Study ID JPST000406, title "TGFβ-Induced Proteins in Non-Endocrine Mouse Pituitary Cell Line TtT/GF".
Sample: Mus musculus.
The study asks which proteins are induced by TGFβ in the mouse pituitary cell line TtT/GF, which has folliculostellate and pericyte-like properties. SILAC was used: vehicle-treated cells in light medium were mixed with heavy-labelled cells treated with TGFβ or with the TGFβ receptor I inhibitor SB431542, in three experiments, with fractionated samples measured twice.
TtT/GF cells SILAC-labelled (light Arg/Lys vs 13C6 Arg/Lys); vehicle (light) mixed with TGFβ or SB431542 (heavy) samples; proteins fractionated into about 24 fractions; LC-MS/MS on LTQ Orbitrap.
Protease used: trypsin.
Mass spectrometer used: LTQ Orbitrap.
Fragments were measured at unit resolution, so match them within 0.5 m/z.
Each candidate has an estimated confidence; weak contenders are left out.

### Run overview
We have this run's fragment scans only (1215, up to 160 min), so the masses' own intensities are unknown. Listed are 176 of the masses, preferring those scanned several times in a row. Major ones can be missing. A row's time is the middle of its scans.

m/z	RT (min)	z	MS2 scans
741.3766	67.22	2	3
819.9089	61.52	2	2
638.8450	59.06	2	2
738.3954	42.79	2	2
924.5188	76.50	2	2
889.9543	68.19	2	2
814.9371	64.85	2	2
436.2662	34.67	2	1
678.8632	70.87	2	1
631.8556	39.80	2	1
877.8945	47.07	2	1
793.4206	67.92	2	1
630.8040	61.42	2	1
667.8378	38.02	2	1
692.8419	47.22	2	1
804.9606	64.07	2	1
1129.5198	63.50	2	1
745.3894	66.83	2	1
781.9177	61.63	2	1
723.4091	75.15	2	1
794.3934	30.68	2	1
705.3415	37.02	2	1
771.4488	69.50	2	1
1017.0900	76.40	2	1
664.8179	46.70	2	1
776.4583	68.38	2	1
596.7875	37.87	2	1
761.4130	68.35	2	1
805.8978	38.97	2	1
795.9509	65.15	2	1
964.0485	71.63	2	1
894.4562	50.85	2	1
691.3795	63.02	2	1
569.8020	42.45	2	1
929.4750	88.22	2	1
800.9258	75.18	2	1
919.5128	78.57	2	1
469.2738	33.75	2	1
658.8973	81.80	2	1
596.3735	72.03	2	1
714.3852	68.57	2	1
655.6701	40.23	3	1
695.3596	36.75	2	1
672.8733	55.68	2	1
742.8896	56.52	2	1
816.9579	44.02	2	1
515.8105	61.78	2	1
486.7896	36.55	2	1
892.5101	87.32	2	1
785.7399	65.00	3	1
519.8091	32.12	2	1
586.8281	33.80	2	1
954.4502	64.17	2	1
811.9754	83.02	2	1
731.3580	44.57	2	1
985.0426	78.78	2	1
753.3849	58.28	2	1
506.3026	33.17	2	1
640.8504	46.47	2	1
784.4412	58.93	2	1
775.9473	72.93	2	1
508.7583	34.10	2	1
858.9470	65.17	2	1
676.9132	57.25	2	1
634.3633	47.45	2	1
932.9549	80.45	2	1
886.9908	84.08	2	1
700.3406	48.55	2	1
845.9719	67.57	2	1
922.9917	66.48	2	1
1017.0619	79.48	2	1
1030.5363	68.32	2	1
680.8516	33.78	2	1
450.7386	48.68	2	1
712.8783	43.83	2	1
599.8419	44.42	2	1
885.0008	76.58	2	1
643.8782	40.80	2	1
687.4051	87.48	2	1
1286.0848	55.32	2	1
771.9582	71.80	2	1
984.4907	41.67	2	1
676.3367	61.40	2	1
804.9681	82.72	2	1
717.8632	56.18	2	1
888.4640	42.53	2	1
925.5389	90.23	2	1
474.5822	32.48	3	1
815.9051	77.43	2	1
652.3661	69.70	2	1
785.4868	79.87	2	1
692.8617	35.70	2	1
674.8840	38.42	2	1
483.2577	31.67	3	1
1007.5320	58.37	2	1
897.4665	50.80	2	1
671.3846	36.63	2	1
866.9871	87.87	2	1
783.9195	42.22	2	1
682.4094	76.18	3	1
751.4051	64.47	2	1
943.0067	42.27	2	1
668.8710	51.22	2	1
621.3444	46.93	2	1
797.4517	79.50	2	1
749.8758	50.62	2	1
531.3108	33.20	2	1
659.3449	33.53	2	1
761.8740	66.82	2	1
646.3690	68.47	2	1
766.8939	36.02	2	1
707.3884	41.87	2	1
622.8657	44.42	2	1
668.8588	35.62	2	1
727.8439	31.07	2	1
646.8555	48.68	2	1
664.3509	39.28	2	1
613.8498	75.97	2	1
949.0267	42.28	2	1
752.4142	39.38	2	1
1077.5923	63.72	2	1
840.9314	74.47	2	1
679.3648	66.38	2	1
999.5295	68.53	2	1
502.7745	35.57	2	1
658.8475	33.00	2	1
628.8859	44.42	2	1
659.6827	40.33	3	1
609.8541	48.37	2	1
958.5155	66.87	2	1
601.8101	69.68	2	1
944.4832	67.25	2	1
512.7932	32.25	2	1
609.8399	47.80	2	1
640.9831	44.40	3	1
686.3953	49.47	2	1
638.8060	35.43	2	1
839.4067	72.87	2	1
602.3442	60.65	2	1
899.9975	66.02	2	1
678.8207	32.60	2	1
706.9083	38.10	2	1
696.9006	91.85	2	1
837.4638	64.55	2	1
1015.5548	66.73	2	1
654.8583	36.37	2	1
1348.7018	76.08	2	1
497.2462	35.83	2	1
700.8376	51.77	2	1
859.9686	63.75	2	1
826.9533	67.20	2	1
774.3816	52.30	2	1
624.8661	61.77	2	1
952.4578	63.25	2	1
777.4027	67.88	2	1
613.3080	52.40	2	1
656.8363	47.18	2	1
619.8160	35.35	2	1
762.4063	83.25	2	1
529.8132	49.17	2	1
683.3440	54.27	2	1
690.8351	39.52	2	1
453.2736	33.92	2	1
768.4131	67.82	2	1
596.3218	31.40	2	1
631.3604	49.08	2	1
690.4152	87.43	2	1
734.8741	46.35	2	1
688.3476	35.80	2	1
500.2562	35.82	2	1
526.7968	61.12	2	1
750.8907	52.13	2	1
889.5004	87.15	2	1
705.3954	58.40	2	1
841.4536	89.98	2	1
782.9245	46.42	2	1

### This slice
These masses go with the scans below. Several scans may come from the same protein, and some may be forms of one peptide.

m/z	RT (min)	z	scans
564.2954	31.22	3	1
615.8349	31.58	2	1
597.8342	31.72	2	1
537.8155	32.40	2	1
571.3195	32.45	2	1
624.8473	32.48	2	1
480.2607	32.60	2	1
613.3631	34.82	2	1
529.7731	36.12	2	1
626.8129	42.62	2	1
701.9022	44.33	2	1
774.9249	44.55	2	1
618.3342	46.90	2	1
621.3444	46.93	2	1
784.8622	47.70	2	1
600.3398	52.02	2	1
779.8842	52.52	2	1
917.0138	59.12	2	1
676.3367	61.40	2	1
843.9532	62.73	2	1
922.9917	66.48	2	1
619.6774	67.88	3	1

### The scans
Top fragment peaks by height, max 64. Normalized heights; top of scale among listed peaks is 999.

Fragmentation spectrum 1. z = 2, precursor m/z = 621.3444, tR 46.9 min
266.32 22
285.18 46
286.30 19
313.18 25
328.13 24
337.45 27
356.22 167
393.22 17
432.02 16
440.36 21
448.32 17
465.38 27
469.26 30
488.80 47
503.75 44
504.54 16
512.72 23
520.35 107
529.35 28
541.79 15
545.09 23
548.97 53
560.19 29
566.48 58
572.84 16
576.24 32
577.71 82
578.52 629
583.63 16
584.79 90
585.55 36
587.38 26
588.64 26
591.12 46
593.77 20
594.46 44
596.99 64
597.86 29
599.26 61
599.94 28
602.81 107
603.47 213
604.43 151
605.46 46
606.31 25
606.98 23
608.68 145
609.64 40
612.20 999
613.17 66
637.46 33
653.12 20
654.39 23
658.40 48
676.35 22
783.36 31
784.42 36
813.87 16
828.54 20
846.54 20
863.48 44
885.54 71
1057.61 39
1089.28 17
Peaks accounted for:
566.48  y5
637.46  y6
784.42  y7
885.54  y8
1057.61  y10
676.35  b7
846.54  b9
520.35  y10-H2O++
440.36  b5-H2O
587.38  b6-H2O
658.40  b7-H2O
828.54  b9-H2O
612.20  precursor-H2O++
Rank 1: LATATFAGIENK(+6) (very strong, 99%)

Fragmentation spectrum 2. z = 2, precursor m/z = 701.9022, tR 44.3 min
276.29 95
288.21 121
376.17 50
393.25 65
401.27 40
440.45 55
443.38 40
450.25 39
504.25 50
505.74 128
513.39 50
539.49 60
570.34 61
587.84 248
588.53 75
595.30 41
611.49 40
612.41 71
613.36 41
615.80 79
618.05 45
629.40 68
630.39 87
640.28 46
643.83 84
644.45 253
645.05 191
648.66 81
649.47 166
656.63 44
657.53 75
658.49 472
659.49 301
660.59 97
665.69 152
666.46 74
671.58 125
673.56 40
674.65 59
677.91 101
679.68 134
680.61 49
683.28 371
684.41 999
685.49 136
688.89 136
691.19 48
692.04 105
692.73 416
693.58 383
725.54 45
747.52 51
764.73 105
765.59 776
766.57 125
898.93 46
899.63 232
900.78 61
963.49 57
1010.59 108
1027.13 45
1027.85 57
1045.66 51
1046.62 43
Peaks accounted for:
440.45  y4
539.49  y5
765.59  y7
899.63  y8
450.25  y8++
587.84  y10++
644.45  y11++
376.17  b3
504.25  b4
963.49  b8
747.52  y7-H2O
1010.59  y9-NH3
692.73  precursor-H2O++
766.57  y7 M+1
900.78  y8 M+1
Rank 1: DLFQK(+6)PEVSTVK(+6) (very strong, 99%)

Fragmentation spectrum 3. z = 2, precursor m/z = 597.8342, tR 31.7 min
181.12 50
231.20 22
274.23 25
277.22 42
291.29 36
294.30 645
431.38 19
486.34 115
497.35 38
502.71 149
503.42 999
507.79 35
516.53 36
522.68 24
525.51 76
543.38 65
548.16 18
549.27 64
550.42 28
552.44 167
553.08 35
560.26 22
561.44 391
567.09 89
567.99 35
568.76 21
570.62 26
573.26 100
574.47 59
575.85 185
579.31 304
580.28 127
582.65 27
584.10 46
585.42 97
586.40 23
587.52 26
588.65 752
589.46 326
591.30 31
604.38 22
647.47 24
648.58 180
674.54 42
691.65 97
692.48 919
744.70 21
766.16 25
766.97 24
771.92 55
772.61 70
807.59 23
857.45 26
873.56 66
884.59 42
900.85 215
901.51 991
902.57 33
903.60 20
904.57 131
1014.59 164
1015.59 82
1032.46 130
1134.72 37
Peaks accounted for:
181.12  y1
294.30  y2
692.48  y6
807.59  y7
904.57  y8
1032.46  y9
291.29  b2
503.42  b4
604.38  b5
772.61  b7
901.51  b8
1014.59  b9
277.22  y2-NH3
674.54  y6-H2O
274.23  b2-NH3
486.34  b4-NH3
873.56  a8
588.65  precursor-H2O++
902.57  b8 M+1
Rank 1: R(+6)QPDTPAELR(+6) (very strong, 99%)

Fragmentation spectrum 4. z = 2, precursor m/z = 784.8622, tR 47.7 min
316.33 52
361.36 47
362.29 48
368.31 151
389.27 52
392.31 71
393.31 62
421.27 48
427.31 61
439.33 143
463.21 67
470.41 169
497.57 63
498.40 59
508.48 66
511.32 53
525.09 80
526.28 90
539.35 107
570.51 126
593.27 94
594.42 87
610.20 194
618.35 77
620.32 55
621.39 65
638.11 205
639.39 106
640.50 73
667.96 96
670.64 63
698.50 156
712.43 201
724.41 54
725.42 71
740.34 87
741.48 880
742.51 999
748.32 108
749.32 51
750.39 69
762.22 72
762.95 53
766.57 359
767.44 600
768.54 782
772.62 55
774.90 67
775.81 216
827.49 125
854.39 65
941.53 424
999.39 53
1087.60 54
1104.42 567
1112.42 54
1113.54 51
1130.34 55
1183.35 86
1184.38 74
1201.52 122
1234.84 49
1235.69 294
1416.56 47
Peaks accounted for:
368.31  y3
439.33  y4
570.51  y5
698.50  y6
827.49  y7
941.53  y8
1104.42  y9
1235.69  y10
618.35  y10++
667.96  y11++
742.51  b6
999.39  b8
1201.52  b10
1416.56  b12
421.27  y4-H2O
1087.60  y9-NH3
316.33  b3-H2O
610.20  b5-H2O
724.41  b6-H2O
725.42  b6-NH3
854.39  b7-NH3
1112.42  b9-H2O
775.81  precursor-H2O++
Rank 1: FSVMYNEQMASQK(+6) (very strong, 99%)

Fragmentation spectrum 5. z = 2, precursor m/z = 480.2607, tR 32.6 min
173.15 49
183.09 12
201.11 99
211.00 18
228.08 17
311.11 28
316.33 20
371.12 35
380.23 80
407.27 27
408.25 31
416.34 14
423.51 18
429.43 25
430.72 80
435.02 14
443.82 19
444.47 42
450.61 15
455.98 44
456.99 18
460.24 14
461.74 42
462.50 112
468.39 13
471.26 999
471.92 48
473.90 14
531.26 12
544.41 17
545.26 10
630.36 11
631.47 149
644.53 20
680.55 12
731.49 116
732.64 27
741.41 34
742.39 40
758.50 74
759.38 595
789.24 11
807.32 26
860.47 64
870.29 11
Peaks accounted for:
429.43  y3
631.47  y5
759.38  y6
380.23  y6++
860.47  y7
430.72  y7++
201.11  b2
644.53  b6
807.32  b7
741.41  y6-H2O
742.39  y6-NH3
311.11  b3-H2O
173.15  a2
471.26  precursor-H2O++
Rank 1: VTQSDLYK(+6) (very strong, 99%)

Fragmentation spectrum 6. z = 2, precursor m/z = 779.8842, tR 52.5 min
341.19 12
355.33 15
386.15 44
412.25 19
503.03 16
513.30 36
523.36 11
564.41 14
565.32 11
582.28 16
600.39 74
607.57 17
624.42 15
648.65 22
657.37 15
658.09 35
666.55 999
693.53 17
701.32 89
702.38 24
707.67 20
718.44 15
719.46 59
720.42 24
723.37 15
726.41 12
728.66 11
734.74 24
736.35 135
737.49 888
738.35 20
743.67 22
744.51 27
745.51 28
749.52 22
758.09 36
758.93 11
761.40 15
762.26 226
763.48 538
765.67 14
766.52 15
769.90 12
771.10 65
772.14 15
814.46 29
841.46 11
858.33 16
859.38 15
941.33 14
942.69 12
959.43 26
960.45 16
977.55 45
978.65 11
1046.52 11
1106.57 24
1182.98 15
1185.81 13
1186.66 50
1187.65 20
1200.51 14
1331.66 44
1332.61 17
Peaks accounted for:
513.30  y4
600.39  y5
701.32  y6
814.46  y7
977.55  y8
1106.57  y9
1331.66  y11
666.55  y11++
745.51  b6
771.10  precursor-H2O++
702.38  y6 M+1
978.65  y8 M+1
1332.61  y11 M+1
Rank 1: LNPQEYLTSTAC(cam)R(+6) (very strong, 99%)

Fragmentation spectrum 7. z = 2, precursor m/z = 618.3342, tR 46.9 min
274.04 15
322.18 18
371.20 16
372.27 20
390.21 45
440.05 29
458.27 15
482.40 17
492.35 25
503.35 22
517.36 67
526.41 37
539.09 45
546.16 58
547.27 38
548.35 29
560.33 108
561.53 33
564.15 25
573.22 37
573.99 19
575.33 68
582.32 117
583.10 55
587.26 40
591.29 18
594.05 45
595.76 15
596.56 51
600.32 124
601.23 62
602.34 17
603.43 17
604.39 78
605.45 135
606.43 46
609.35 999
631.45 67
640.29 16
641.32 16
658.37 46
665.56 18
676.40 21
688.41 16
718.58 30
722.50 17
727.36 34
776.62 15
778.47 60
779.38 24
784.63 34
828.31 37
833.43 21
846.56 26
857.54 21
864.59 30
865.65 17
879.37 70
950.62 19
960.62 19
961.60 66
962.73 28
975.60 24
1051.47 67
Compared with scan 1, the neutral mass is about 6.02 Da lighter. Shared peaks include that scan's b7 and b9. Shifted by that mass: scan 1's y5 to 560.33, y6 to 631.45, y7 to 778.47, y8 to 879.37, y10 to 1051.47.
Peaks accounted for:
390.21  y3
503.35  y4
560.33  y5
631.45  y6
778.47  y7
879.37  y8
1051.47  y10
605.45  b6
676.40  b7
846.56  b9
975.60  b10
587.26  b6-H2O
658.37  b7-H2O
609.35  precursor-H2O++
606.43  b6 M+1
779.38  y7 M+1
Rank 1: LATATFAGIENK (very strong, 99%)

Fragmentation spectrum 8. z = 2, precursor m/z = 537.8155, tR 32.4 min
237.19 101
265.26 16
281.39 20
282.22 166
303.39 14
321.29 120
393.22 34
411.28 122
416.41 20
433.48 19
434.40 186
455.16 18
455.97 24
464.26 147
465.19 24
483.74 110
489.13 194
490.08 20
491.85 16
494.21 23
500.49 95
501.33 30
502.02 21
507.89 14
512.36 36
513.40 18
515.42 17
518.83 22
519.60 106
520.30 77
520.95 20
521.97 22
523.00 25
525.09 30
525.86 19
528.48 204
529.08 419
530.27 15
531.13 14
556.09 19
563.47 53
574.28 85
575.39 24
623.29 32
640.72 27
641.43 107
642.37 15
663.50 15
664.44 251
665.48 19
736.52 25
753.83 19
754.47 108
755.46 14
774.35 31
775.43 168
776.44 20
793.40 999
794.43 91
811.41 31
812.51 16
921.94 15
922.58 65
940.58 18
Peaks accounted for:
321.29  y3
434.40  y4
563.47  y5
664.44  y6
793.40  y7
464.26  y8++
282.22  b2
411.28  b3
512.36  b4
641.43  b5
754.47  b6
922.58  b8
416.41  y4-H2O
775.43  y7-H2O
393.22  b3-H2O
623.29  b5-H2O
736.52  b6-H2O
529.08  precursor-H2O++
642.37  b5 M+1
665.48  y6 M+1
755.46  b6 M+1
794.43  y7 M+1
Rank 1: FK(+6)ETELPAK(+6) (very strong, 99%)

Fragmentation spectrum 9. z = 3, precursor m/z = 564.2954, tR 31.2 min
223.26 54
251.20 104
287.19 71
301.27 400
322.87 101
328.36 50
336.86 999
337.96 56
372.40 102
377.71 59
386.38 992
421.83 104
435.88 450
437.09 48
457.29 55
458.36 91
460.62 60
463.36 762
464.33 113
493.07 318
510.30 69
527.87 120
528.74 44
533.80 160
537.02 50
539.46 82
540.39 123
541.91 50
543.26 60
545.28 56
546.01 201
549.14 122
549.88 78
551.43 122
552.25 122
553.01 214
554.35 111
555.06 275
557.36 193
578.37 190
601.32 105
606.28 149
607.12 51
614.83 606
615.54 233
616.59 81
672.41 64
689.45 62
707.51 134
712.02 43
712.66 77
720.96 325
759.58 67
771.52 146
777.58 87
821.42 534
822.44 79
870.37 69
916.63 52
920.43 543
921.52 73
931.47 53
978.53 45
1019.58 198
Peaks accounted for:
463.36  y4
578.37  y5
707.51  y6
821.42  y7
920.43  y8
1019.58  y9
510.30  y9++
546.01  y10++
777.58  y14++
251.20  b2
601.32  b5
301.27  b5++
672.41  b6
336.86  b6++
771.52  b7
386.38  b7++
435.88  b8++
493.07  b9++
557.36  b10++
689.45  y6-H2O
223.26  a2
822.44  y7 M+1
921.52  y8 M+1
Rank 1: HIVNHAVVNEDPNAR(+6) (very strong, 99%)

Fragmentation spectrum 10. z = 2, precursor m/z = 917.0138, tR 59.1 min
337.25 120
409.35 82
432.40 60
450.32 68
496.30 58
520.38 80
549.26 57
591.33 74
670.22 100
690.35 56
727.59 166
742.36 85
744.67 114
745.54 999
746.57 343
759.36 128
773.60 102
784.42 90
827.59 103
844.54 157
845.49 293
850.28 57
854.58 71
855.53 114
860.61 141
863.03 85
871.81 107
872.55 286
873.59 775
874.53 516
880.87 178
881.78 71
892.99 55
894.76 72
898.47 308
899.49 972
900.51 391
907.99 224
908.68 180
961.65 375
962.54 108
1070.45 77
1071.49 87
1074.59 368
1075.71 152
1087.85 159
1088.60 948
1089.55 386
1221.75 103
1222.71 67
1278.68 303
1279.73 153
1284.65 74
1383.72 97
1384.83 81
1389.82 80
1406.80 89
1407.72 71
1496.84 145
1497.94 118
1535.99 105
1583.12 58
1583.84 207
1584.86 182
Peaks accounted for:
337.25  y3
450.32  y4
549.26  y5
745.54  y7
860.61  y8
961.65  y9
1074.59  y10
1221.75  y11
1278.68  y12
1406.80  y13
1535.99  y14
850.28  y15++
759.36  b6
872.55  b7
1088.60  b9
1284.65  b11
1383.72  b12
1496.84  b13
1583.84  b14
432.40  y4-H2O
727.59  y7-H2O
1389.82  y13-NH3
409.35  b3-H2O
742.36  b6-NH3
854.58  b7-H2O
855.53  b7-NH3
1070.45  b9-H2O
1071.49  b9-NH3
844.54  a7
907.99  precursor-H2O++
746.57  y7 M+1
962.54  y9 M+1
1075.71  y10 M+1
1089.55  b9 M+1
1222.71  y11 M+1
1279.73  y12 M+1
1384.83  b12 M+1
1407.72  y13 M+1
1497.94  b13 M+1
1584.86  b14 M+1
Rank 1: K(+6)YEQGFITDPVVLSPK(+6) (very strong, 99%)

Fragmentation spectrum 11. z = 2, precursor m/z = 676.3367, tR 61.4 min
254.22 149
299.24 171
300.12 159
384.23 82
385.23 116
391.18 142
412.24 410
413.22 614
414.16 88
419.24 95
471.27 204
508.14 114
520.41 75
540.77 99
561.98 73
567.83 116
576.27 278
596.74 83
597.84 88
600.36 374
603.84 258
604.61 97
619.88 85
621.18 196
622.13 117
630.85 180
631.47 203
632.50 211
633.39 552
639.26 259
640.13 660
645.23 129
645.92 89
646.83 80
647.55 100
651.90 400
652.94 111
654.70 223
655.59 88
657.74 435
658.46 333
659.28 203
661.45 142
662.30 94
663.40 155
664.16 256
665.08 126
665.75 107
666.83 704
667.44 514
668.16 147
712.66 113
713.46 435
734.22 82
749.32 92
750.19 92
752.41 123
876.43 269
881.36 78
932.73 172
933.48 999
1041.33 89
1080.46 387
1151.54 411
Peaks accounted for:
471.27  y4
600.36  y5
713.46  y6
876.43  y7
933.48  y8
1080.46  y9
540.77  y9++
1151.54  y10
576.27  y10++
619.88  y11++
419.24  b4
639.26  b6
752.41  b7
881.36  b8
254.22  b3-H2O
391.18  a4
667.44  precursor-H2O++
Rank 1: ISAFGYLEC(cam)SAK(+6) (very strong, 99%)

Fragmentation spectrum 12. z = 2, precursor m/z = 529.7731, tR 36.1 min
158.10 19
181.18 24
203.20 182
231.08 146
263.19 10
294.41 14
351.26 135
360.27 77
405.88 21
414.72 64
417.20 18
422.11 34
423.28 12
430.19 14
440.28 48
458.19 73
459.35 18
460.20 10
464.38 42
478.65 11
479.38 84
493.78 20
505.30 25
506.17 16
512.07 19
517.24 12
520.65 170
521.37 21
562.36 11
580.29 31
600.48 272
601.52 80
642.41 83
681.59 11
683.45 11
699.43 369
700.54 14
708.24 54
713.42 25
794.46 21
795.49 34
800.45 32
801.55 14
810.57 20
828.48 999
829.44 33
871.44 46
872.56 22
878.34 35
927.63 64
Peaks accounted for:
181.18  y1
351.26  y3
479.38  y4
642.41  y5
699.43  y6
828.48  y7
414.72  y7++
927.63  y8
464.38  y8++
231.08  b2
360.27  b3
417.20  b4
580.29  b5
708.24  b6
878.34  b8
810.57  y7-H2O
203.20  a2
520.65  precursor-H2O++
700.54  y6 M+1
829.44  y7 M+1
Rank 1: MVEGYQGLR(+6) (very strong, 99%)

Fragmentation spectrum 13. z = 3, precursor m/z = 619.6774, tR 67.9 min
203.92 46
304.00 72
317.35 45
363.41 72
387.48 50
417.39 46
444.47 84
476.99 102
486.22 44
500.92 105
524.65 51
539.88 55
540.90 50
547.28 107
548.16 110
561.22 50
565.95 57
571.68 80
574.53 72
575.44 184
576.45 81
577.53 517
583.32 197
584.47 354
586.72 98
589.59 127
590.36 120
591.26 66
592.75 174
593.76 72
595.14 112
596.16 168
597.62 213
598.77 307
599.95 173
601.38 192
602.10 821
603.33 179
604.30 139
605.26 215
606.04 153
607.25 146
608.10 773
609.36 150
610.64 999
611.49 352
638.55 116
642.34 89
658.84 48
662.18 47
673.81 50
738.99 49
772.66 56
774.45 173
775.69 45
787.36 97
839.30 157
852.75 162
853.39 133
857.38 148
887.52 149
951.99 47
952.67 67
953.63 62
Peaks accounted for:
642.34  y5
857.38  y7
598.77  y10++
547.28  b5
774.45  b7
887.52  b8
444.47  b8++
500.92  b9++
608.10  b11++
658.84  b12++
853.39  b15++
839.30  y7-H2O
787.36  b14-H2O++
Rank 1: DLK(+6)PSNLLLNTTC(cam)DLK(+6) (moderate, 65%); or DLK(+6)PSNLLINTTC(cam)DLK(+6) (very weak, 30%)

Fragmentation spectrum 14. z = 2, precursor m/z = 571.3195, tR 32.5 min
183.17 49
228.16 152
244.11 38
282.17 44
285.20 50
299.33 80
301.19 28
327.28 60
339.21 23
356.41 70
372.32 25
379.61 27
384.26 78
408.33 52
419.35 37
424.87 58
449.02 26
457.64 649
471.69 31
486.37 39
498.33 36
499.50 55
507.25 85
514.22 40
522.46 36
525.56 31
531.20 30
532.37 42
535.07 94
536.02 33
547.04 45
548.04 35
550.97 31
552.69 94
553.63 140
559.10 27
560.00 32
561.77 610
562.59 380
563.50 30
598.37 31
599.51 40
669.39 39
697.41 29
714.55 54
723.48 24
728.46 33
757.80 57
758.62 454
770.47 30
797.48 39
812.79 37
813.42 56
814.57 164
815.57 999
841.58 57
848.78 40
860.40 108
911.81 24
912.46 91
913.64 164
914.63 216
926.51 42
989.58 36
Peaks accounted for:
282.17  y2
419.35  y3
532.37  y4
758.62  y6
815.57  y7
914.63  y8
457.64  y8++
507.25  y9++
228.16  b3
327.28  b4
384.26  b5
723.48  b8
860.40  b9
989.58  b10
797.48  y7-H2O
299.33  a4
Rank 1: AGVVGPELHEK(+6) (very strong, 99%)

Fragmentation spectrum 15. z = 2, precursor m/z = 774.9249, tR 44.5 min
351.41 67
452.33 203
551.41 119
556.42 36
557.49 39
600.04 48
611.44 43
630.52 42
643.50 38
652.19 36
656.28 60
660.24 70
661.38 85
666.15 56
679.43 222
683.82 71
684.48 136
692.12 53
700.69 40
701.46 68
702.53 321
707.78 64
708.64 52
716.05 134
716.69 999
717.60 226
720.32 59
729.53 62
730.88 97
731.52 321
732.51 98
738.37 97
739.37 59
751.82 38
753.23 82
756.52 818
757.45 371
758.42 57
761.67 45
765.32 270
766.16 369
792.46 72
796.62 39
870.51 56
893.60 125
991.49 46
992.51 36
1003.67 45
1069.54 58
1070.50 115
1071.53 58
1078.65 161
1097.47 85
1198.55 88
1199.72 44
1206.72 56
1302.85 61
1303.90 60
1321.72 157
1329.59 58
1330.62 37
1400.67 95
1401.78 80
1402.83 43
Peaks accounted for:
452.33  y4
551.41  y5
679.43  y6
792.46  y7
893.60  y8
1078.65  y10
1206.72  y11
1321.72  y12
656.28  b6
870.51  b8
1097.47  b10
1198.55  b11
1003.67  y9-H2O
716.69  y13-H2O++
1069.54  a10
661.38  y6-H2O or y12++
766.16  precursor-H2O++
1199.72  b11 M+1
Rank 1: VQDQGQTLQVTGLR(+6) (very strong, 99%)

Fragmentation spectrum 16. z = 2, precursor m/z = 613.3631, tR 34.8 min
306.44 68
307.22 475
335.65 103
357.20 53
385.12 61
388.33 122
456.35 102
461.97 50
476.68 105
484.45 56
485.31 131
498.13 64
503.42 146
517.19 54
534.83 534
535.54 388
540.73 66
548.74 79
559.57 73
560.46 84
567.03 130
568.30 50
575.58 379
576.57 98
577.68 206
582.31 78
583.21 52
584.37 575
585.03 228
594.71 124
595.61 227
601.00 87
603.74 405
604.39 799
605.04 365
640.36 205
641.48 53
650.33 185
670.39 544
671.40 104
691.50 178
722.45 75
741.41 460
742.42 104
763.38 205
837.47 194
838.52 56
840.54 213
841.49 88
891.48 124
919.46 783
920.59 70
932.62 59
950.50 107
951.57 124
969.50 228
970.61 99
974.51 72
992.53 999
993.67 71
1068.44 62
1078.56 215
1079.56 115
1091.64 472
Peaks accounted for:
650.33  y6
763.38  y7
891.48  y8
992.53  y9
1091.64  y10
691.50  b6
919.46  b8
974.51  y9-H2O
307.22  y3 or a3
604.39  precursor-H2O++
920.59  b8 M+1
993.67  y9 M+1
Rank 1: K(+6)VTQLDLDGPK(+6) (very strong, 99%)

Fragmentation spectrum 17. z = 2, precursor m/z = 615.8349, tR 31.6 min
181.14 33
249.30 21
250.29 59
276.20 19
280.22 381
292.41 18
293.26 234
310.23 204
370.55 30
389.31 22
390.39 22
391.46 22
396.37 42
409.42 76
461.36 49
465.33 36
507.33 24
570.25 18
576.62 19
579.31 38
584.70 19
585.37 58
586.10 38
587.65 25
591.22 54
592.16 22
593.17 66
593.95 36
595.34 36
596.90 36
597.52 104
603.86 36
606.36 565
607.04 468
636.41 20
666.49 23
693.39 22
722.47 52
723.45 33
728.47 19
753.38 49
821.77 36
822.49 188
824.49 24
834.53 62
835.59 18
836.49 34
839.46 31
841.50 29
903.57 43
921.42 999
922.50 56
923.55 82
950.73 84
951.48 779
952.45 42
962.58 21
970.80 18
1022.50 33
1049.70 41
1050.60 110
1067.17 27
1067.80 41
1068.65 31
Peaks accounted for:
181.14  y1
280.22  y2
409.42  y3
595.34  y5
666.49  y6
753.38  y7
824.49  y8
921.42  y9
310.23  b2
636.41  b6
693.39  b7
822.49  b8
951.48  b9
1050.60  b10
903.57  y9-H2O
293.26  b2-NH3
389.31  b3-H2O
923.55  a9
606.36  precursor-H2O++
922.50  y9 M+1
952.45  b9 M+1
Rank 1: FR(+6)PASAGEEVR(+6) (very strong, 99%)

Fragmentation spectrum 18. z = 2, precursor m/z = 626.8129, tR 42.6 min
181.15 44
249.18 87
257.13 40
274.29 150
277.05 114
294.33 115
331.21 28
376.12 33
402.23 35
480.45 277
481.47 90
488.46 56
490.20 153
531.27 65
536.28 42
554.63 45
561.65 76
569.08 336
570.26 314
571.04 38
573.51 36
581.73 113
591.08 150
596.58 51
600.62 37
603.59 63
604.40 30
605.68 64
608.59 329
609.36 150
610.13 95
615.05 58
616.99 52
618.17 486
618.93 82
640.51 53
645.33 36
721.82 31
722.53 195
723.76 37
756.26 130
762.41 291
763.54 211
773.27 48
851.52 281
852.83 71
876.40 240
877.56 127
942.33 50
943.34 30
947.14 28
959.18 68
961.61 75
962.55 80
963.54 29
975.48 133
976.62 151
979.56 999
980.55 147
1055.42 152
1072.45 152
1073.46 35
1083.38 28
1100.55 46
Peaks accounted for:
181.15  y1
294.33  y2
480.45  y3
608.59  y4
722.53  y5
851.52  y6
979.56  y7
274.29  b2
402.23  b3
531.27  b4
645.33  b5
1072.45  b8
961.61  y7-H2O
962.55  y7-NH3
618.17  precursor-H2O++
481.47  y3 M+1
963.54  y7-NH3 M+1
980.55  y7 M+1
1073.46  b8 M+1
Rank 1: LC(cam)QENQWLR(+6) (very strong, 99%)

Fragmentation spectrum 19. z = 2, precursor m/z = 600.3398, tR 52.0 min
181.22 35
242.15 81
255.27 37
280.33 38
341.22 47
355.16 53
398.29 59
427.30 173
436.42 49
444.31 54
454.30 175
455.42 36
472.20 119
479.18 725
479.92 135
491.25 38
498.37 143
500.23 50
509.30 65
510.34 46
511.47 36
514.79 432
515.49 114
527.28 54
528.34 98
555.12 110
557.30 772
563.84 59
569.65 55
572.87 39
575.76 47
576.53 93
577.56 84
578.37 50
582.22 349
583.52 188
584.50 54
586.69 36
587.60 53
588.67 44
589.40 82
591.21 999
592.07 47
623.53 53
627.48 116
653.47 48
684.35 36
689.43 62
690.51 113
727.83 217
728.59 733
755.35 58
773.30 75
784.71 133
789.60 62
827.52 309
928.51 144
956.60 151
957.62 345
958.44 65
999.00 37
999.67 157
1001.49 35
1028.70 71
Peaks accounted for:
181.22  y1
280.33  y2
427.30  y3
498.37  y4
627.48  y5
728.59  y6
827.52  y7
928.51  y8
999.67  y9
472.20  b5
773.30  b8
355.16  b4-H2O
454.30  b5-H2O
684.35  b7-H2O
755.35  b8-H2O
1001.49  b10-H2O
444.31  a5
591.21  precursor-H2O++
455.42  b5-H2O M+1
Rank 1: LSATVTEAFVR(+6) (very strong, 99%)

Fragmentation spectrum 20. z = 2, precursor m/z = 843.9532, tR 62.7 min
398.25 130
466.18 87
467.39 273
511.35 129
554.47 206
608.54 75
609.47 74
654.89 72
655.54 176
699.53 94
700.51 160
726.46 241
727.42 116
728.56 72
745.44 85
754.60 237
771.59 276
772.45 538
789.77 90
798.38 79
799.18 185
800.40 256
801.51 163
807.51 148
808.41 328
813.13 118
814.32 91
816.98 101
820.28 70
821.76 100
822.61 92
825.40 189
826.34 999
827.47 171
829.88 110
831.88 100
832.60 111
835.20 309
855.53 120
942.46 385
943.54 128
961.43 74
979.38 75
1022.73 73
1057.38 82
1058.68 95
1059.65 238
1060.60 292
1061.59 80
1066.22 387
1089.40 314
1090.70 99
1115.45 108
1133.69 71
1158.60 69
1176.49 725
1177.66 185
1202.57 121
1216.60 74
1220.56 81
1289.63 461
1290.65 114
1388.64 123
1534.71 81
Peaks accounted for:
467.39  y4
554.47  y5
655.54  y6
726.46  y7
855.53  y8
942.46  y9
1089.40  y10
1176.49  y11
1289.63  y12
398.25  b5
511.35  b6
745.44  b8
832.60  b9
961.43  b10
1133.69  b12
1220.56  b13
1534.71  b16
1158.60  y11-H2O
1115.45  b12-H2O
1202.57  b13-H2O
1388.64  y13 or b15-H2O
835.20  precursor-H2O++
1177.66  y11 M+1
1290.65  y12 M+1
Rank 1: LGGAVLSFSEATSSVQK(+6) (very strong, 99%)

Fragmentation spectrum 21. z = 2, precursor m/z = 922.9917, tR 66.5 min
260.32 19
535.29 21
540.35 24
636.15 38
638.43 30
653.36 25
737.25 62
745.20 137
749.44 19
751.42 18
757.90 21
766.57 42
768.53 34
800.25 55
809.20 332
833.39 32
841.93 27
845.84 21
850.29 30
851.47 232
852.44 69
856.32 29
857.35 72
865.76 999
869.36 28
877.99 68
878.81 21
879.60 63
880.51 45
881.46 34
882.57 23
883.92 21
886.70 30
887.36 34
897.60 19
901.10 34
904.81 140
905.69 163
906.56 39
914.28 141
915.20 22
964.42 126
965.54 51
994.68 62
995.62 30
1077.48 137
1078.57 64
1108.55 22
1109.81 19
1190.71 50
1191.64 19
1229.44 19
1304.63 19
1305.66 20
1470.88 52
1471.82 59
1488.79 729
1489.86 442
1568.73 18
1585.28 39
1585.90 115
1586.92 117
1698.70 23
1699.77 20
Peaks accounted for:
260.32  y2
535.29  y4
737.25  y6
851.47  y7
964.42  y8
1077.48  y9
1190.71  y10
1488.79  y13
745.20  y13++
809.20  y14++
865.76  y15++
768.53  b7
994.68  b9
1108.55  b10
1585.90  b14
833.39  y7-H2O
1471.82  y13-NH3
638.43  b6-NH3
751.42  b7-NH3
1568.73  b14-NH3
914.28  precursor-H2O++
852.44  y7 M+1
965.54  y8 M+1
995.62  b9 M+1
1078.57  y9 M+1
1489.86  y13 M+1
1586.92  b14 M+1
Rank 1: DLKPSNLLLNTTC(cam)DLK (moderate, 70%); or DLKPSNLLINTTC(cam)DLK (very weak, 30%)

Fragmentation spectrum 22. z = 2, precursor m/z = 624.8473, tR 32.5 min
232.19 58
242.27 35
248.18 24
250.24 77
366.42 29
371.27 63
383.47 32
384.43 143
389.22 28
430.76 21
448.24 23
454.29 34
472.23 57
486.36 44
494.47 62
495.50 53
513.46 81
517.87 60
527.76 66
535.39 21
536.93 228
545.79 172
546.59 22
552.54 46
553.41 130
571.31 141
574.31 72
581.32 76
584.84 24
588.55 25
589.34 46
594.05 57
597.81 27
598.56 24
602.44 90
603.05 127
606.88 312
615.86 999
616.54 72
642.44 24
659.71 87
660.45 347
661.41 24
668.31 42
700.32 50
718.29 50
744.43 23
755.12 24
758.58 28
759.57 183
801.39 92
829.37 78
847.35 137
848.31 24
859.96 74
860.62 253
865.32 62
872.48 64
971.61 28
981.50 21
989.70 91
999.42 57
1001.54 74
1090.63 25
Peaks accounted for:
250.24  y2
384.43  y3
513.46  y4
660.45  y5
759.57  y6
860.62  y7
989.70  y8
1090.63  y9
545.79  y9++
389.22  b4
589.34  b6
366.42  y3-H2O
642.44  y5-H2O
536.93  y9-H2O++
242.27  b3-H2O
371.27  b4-H2O
472.23  b5-H2O
571.31  b6-H2O
847.35  b8-H2O
981.50  b9-H2O
615.86  precursor-H2O++
661.41  y5 M+1
848.31  b8-H2O M+1
Rank 1: TGTETVFEK(+6)PK(+6) (very strong, 99%)

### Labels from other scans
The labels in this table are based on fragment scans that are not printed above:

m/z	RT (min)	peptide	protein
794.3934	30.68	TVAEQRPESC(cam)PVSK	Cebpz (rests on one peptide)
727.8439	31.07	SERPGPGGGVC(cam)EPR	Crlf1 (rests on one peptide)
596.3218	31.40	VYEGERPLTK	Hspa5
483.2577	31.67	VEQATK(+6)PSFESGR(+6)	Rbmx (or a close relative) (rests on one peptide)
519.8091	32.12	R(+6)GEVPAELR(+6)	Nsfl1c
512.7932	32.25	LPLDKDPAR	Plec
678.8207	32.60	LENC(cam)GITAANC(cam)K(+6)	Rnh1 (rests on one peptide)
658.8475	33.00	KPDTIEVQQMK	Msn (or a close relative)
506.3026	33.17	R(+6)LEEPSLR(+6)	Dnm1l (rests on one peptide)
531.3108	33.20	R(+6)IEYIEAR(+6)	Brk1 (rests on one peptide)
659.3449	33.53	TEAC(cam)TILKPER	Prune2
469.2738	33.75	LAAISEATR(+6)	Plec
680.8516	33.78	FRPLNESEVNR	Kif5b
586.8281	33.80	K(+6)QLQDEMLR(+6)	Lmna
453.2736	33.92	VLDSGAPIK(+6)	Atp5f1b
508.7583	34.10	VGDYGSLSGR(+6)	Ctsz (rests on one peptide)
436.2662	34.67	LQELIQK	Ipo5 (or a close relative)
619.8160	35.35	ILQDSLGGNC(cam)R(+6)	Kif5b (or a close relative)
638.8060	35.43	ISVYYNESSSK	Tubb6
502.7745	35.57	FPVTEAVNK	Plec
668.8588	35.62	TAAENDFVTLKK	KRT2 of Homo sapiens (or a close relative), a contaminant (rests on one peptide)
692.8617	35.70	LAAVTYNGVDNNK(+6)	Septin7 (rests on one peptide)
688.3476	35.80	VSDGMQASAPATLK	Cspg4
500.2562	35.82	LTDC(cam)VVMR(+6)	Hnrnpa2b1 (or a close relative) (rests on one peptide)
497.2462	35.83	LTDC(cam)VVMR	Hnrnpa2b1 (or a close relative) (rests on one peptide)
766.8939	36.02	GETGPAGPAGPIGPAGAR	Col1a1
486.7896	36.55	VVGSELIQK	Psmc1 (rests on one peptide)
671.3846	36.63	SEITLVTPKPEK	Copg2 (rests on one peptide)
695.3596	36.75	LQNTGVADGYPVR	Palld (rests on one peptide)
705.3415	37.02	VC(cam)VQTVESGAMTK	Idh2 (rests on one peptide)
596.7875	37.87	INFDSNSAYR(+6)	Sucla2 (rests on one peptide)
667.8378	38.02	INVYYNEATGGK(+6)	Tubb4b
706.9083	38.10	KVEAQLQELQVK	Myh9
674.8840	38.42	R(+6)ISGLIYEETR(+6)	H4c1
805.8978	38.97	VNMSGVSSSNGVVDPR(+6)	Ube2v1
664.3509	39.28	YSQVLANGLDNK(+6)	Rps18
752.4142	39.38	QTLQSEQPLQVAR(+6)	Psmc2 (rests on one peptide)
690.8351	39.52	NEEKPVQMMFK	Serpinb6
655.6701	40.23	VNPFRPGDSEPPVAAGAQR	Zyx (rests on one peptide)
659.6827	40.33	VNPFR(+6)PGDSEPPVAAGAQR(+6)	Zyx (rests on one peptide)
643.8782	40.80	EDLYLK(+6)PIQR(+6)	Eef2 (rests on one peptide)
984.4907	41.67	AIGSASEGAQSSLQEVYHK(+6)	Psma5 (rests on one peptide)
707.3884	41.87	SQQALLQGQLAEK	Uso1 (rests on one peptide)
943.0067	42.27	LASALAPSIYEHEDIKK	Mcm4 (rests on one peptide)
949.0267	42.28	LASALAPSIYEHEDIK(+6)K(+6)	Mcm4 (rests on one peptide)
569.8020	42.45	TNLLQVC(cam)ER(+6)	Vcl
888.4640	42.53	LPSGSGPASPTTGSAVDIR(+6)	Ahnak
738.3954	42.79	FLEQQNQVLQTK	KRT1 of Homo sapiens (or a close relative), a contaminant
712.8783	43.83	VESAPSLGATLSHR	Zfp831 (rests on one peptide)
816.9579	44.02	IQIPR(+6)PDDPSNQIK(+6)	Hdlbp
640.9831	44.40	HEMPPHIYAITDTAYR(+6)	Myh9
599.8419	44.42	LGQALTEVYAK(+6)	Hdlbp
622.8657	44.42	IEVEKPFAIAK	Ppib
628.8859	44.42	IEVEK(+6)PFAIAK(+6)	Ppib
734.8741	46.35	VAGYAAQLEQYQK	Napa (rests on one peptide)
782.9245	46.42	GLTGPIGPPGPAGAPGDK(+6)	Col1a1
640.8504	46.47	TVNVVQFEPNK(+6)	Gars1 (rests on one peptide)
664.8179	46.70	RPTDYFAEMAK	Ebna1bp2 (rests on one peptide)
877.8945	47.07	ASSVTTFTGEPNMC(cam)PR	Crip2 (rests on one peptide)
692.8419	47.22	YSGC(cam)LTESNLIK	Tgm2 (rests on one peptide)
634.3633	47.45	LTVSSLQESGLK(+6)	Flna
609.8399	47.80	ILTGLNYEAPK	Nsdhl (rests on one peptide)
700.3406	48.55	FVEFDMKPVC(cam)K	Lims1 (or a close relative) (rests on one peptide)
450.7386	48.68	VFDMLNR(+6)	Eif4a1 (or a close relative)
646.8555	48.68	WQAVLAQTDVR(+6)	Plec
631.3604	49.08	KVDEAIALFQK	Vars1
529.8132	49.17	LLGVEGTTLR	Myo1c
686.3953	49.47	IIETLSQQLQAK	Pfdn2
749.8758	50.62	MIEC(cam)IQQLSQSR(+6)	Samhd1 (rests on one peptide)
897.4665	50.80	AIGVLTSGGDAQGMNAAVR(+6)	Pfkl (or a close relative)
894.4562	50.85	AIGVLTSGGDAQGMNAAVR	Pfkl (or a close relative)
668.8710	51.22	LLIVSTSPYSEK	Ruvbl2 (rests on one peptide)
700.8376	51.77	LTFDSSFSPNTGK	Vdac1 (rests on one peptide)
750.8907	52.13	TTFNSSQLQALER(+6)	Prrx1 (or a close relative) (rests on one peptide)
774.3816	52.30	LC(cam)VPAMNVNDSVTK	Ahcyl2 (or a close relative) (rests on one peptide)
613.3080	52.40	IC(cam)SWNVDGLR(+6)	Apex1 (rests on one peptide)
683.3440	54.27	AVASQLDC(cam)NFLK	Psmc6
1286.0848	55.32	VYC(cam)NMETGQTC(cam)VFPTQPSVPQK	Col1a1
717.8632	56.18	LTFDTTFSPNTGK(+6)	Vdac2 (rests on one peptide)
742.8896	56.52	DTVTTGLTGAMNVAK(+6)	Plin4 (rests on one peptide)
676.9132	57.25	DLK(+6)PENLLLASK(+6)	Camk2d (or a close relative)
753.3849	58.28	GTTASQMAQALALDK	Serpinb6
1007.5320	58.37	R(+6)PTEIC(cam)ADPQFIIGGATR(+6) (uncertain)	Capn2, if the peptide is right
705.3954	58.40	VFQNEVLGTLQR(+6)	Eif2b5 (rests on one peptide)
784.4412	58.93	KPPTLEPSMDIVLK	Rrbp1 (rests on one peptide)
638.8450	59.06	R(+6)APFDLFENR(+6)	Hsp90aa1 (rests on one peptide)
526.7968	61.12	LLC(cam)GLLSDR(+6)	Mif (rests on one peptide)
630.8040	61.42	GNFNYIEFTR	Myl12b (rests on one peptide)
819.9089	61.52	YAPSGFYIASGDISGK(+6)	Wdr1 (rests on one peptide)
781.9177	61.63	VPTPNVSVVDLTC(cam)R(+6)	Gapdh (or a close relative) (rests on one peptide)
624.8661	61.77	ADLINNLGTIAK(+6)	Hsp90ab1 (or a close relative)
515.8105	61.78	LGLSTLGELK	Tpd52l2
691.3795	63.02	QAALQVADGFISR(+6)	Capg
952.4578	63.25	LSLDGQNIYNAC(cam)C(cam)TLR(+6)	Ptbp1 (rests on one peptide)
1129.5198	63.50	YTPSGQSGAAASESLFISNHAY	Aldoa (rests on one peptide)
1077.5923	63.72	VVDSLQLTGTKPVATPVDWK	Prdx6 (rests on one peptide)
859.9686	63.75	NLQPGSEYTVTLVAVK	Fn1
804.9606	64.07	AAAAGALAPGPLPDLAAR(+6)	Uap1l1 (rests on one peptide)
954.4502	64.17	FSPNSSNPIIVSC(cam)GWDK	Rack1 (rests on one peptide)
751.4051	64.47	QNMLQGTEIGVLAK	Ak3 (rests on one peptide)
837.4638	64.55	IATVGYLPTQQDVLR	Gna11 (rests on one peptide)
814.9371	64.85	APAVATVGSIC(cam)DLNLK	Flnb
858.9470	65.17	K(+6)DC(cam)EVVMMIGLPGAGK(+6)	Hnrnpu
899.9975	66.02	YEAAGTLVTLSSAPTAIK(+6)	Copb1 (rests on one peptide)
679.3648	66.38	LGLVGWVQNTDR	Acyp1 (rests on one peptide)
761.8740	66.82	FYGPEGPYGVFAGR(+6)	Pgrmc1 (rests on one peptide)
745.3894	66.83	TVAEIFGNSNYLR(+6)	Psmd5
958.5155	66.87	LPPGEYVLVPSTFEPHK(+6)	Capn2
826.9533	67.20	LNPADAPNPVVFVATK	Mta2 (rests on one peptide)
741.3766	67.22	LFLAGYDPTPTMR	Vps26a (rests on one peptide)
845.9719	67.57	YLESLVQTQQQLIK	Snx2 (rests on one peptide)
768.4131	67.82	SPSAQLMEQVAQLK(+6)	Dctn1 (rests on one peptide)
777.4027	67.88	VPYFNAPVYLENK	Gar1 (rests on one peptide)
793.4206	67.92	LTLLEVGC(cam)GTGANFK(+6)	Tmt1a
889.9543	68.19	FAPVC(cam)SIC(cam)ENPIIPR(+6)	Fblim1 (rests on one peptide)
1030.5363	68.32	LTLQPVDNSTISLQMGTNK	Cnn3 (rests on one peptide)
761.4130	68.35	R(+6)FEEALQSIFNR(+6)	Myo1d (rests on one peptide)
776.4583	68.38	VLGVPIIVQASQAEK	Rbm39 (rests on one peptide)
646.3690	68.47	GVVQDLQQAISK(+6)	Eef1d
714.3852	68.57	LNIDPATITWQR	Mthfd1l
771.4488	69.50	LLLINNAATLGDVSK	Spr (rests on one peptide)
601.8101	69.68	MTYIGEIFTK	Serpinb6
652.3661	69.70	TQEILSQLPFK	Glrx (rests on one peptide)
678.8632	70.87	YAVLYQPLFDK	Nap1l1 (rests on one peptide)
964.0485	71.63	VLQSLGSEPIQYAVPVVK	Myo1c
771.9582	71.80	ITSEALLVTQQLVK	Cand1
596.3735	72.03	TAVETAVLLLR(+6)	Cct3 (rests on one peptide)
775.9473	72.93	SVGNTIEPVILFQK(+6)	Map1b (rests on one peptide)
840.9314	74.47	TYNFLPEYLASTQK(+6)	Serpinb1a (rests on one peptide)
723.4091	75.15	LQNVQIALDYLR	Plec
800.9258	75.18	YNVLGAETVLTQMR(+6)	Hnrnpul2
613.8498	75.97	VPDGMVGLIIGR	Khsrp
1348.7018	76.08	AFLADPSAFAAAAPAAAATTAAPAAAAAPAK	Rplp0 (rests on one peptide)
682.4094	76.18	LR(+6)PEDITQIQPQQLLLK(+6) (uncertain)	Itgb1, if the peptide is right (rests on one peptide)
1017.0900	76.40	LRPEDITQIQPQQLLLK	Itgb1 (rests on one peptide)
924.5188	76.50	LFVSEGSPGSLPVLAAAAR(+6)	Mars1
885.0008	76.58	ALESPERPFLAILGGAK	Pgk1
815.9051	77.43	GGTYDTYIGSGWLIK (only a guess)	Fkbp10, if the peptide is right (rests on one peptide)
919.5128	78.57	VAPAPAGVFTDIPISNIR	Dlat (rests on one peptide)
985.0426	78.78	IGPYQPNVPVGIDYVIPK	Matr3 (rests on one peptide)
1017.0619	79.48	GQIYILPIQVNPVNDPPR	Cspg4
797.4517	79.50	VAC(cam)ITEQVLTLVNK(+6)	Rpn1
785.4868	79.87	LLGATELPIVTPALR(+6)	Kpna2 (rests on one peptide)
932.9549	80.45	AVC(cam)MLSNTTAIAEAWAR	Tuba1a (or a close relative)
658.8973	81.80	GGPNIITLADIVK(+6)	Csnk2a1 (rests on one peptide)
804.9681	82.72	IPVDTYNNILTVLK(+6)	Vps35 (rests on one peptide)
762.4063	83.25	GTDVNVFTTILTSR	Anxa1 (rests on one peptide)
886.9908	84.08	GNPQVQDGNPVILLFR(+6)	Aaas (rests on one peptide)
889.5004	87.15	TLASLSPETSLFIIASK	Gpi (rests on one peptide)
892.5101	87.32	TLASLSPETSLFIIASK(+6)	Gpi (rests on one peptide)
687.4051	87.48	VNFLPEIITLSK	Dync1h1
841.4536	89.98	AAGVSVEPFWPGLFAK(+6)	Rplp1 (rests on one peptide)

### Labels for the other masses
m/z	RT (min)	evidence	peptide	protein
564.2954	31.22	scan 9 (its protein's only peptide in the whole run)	HIVNHAVVNEDPNAR(+6)	Kif13b (rests on one peptide)
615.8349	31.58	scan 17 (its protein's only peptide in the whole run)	FR(+6)PASAGEEVR(+6)	Tor1aip1 (rests on one peptide)
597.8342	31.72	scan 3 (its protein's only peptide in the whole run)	R(+6)QPDTPAELR(+6)	Gstz1 (rests on one peptide)
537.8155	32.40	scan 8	FK(+6)ETELPAK(+6)	Plec
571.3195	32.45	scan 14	AGVVGPELHEK(+6)	Plec
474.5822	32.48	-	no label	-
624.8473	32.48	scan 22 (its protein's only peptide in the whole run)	TGTETVFEK(+6)PK(+6)	Mustn1 (rests on one peptide)
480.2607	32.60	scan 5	VTQSDLYK(+6)	Tpd52l2
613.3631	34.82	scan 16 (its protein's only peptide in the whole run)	K(+6)VTQLDLDGPK(+6)	Pdap1 (rests on one peptide)
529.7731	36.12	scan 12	MVEGYQGLR(+6)	Plec
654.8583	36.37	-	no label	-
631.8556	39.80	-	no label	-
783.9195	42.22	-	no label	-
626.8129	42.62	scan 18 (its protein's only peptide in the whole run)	LC(cam)QENQWLR(+6)	Klc1 (or a close relative) (rests on one peptide)
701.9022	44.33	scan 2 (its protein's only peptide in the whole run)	DLFQK(+6)PEVSTVK(+6)	Hspa12a (rests on one peptide)
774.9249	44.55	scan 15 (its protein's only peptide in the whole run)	VQDQGQTLQVTGLR(+6)	Aldh16a1 (rests on one peptide)
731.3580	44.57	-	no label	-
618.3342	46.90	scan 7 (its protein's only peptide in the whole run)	LATATFAGIENK	Slc25a12 (rests on one peptide)
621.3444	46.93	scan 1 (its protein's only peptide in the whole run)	LATATFAGIENK(+6)	Slc25a12 (rests on one peptide)
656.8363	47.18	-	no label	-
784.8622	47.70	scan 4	FSVMYNEQMASQK(+6)	Tmt1a
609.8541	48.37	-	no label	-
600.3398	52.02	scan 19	LSATVTEAFVR(+6)	Vars1
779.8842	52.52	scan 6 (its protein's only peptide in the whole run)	LNPQEYLTSTAC(cam)R(+6)	Smarcc1 (or a close relative) (rests on one peptide)
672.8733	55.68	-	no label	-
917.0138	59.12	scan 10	K(+6)YEQGFITDPVVLSPK(+6)	Impdh2
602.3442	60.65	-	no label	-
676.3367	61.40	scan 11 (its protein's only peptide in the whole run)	ISAFGYLEC(cam)SAK(+6)	Rhoc (rests on one peptide)
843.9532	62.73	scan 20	LGGAVLSFSEATSSVQK(+6)	Cad
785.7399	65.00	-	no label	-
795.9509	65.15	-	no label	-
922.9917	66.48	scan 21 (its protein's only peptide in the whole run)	DLKPSNLLLNTTC(cam)DLK (I or L uncertain)	Mapk1 (or a close relative) (rests on one peptide)
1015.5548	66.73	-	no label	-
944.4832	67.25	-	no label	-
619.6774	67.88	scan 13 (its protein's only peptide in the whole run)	DLK(+6)PSNLLLNTTC(cam)DLK(+6) (I or L uncertain)	Mapk1 (or a close relative) (rests on one peptide)
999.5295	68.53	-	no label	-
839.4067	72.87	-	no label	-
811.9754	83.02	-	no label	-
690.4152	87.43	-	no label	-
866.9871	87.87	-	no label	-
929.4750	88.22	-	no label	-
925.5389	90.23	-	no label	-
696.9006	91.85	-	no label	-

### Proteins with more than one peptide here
- Scans 8, 12 and 14: 3 peptides of Plectin (Plec, Q9QXS1). These scans cover residues 319-327, 472-480 and 3559-3569 of its 4691 residues.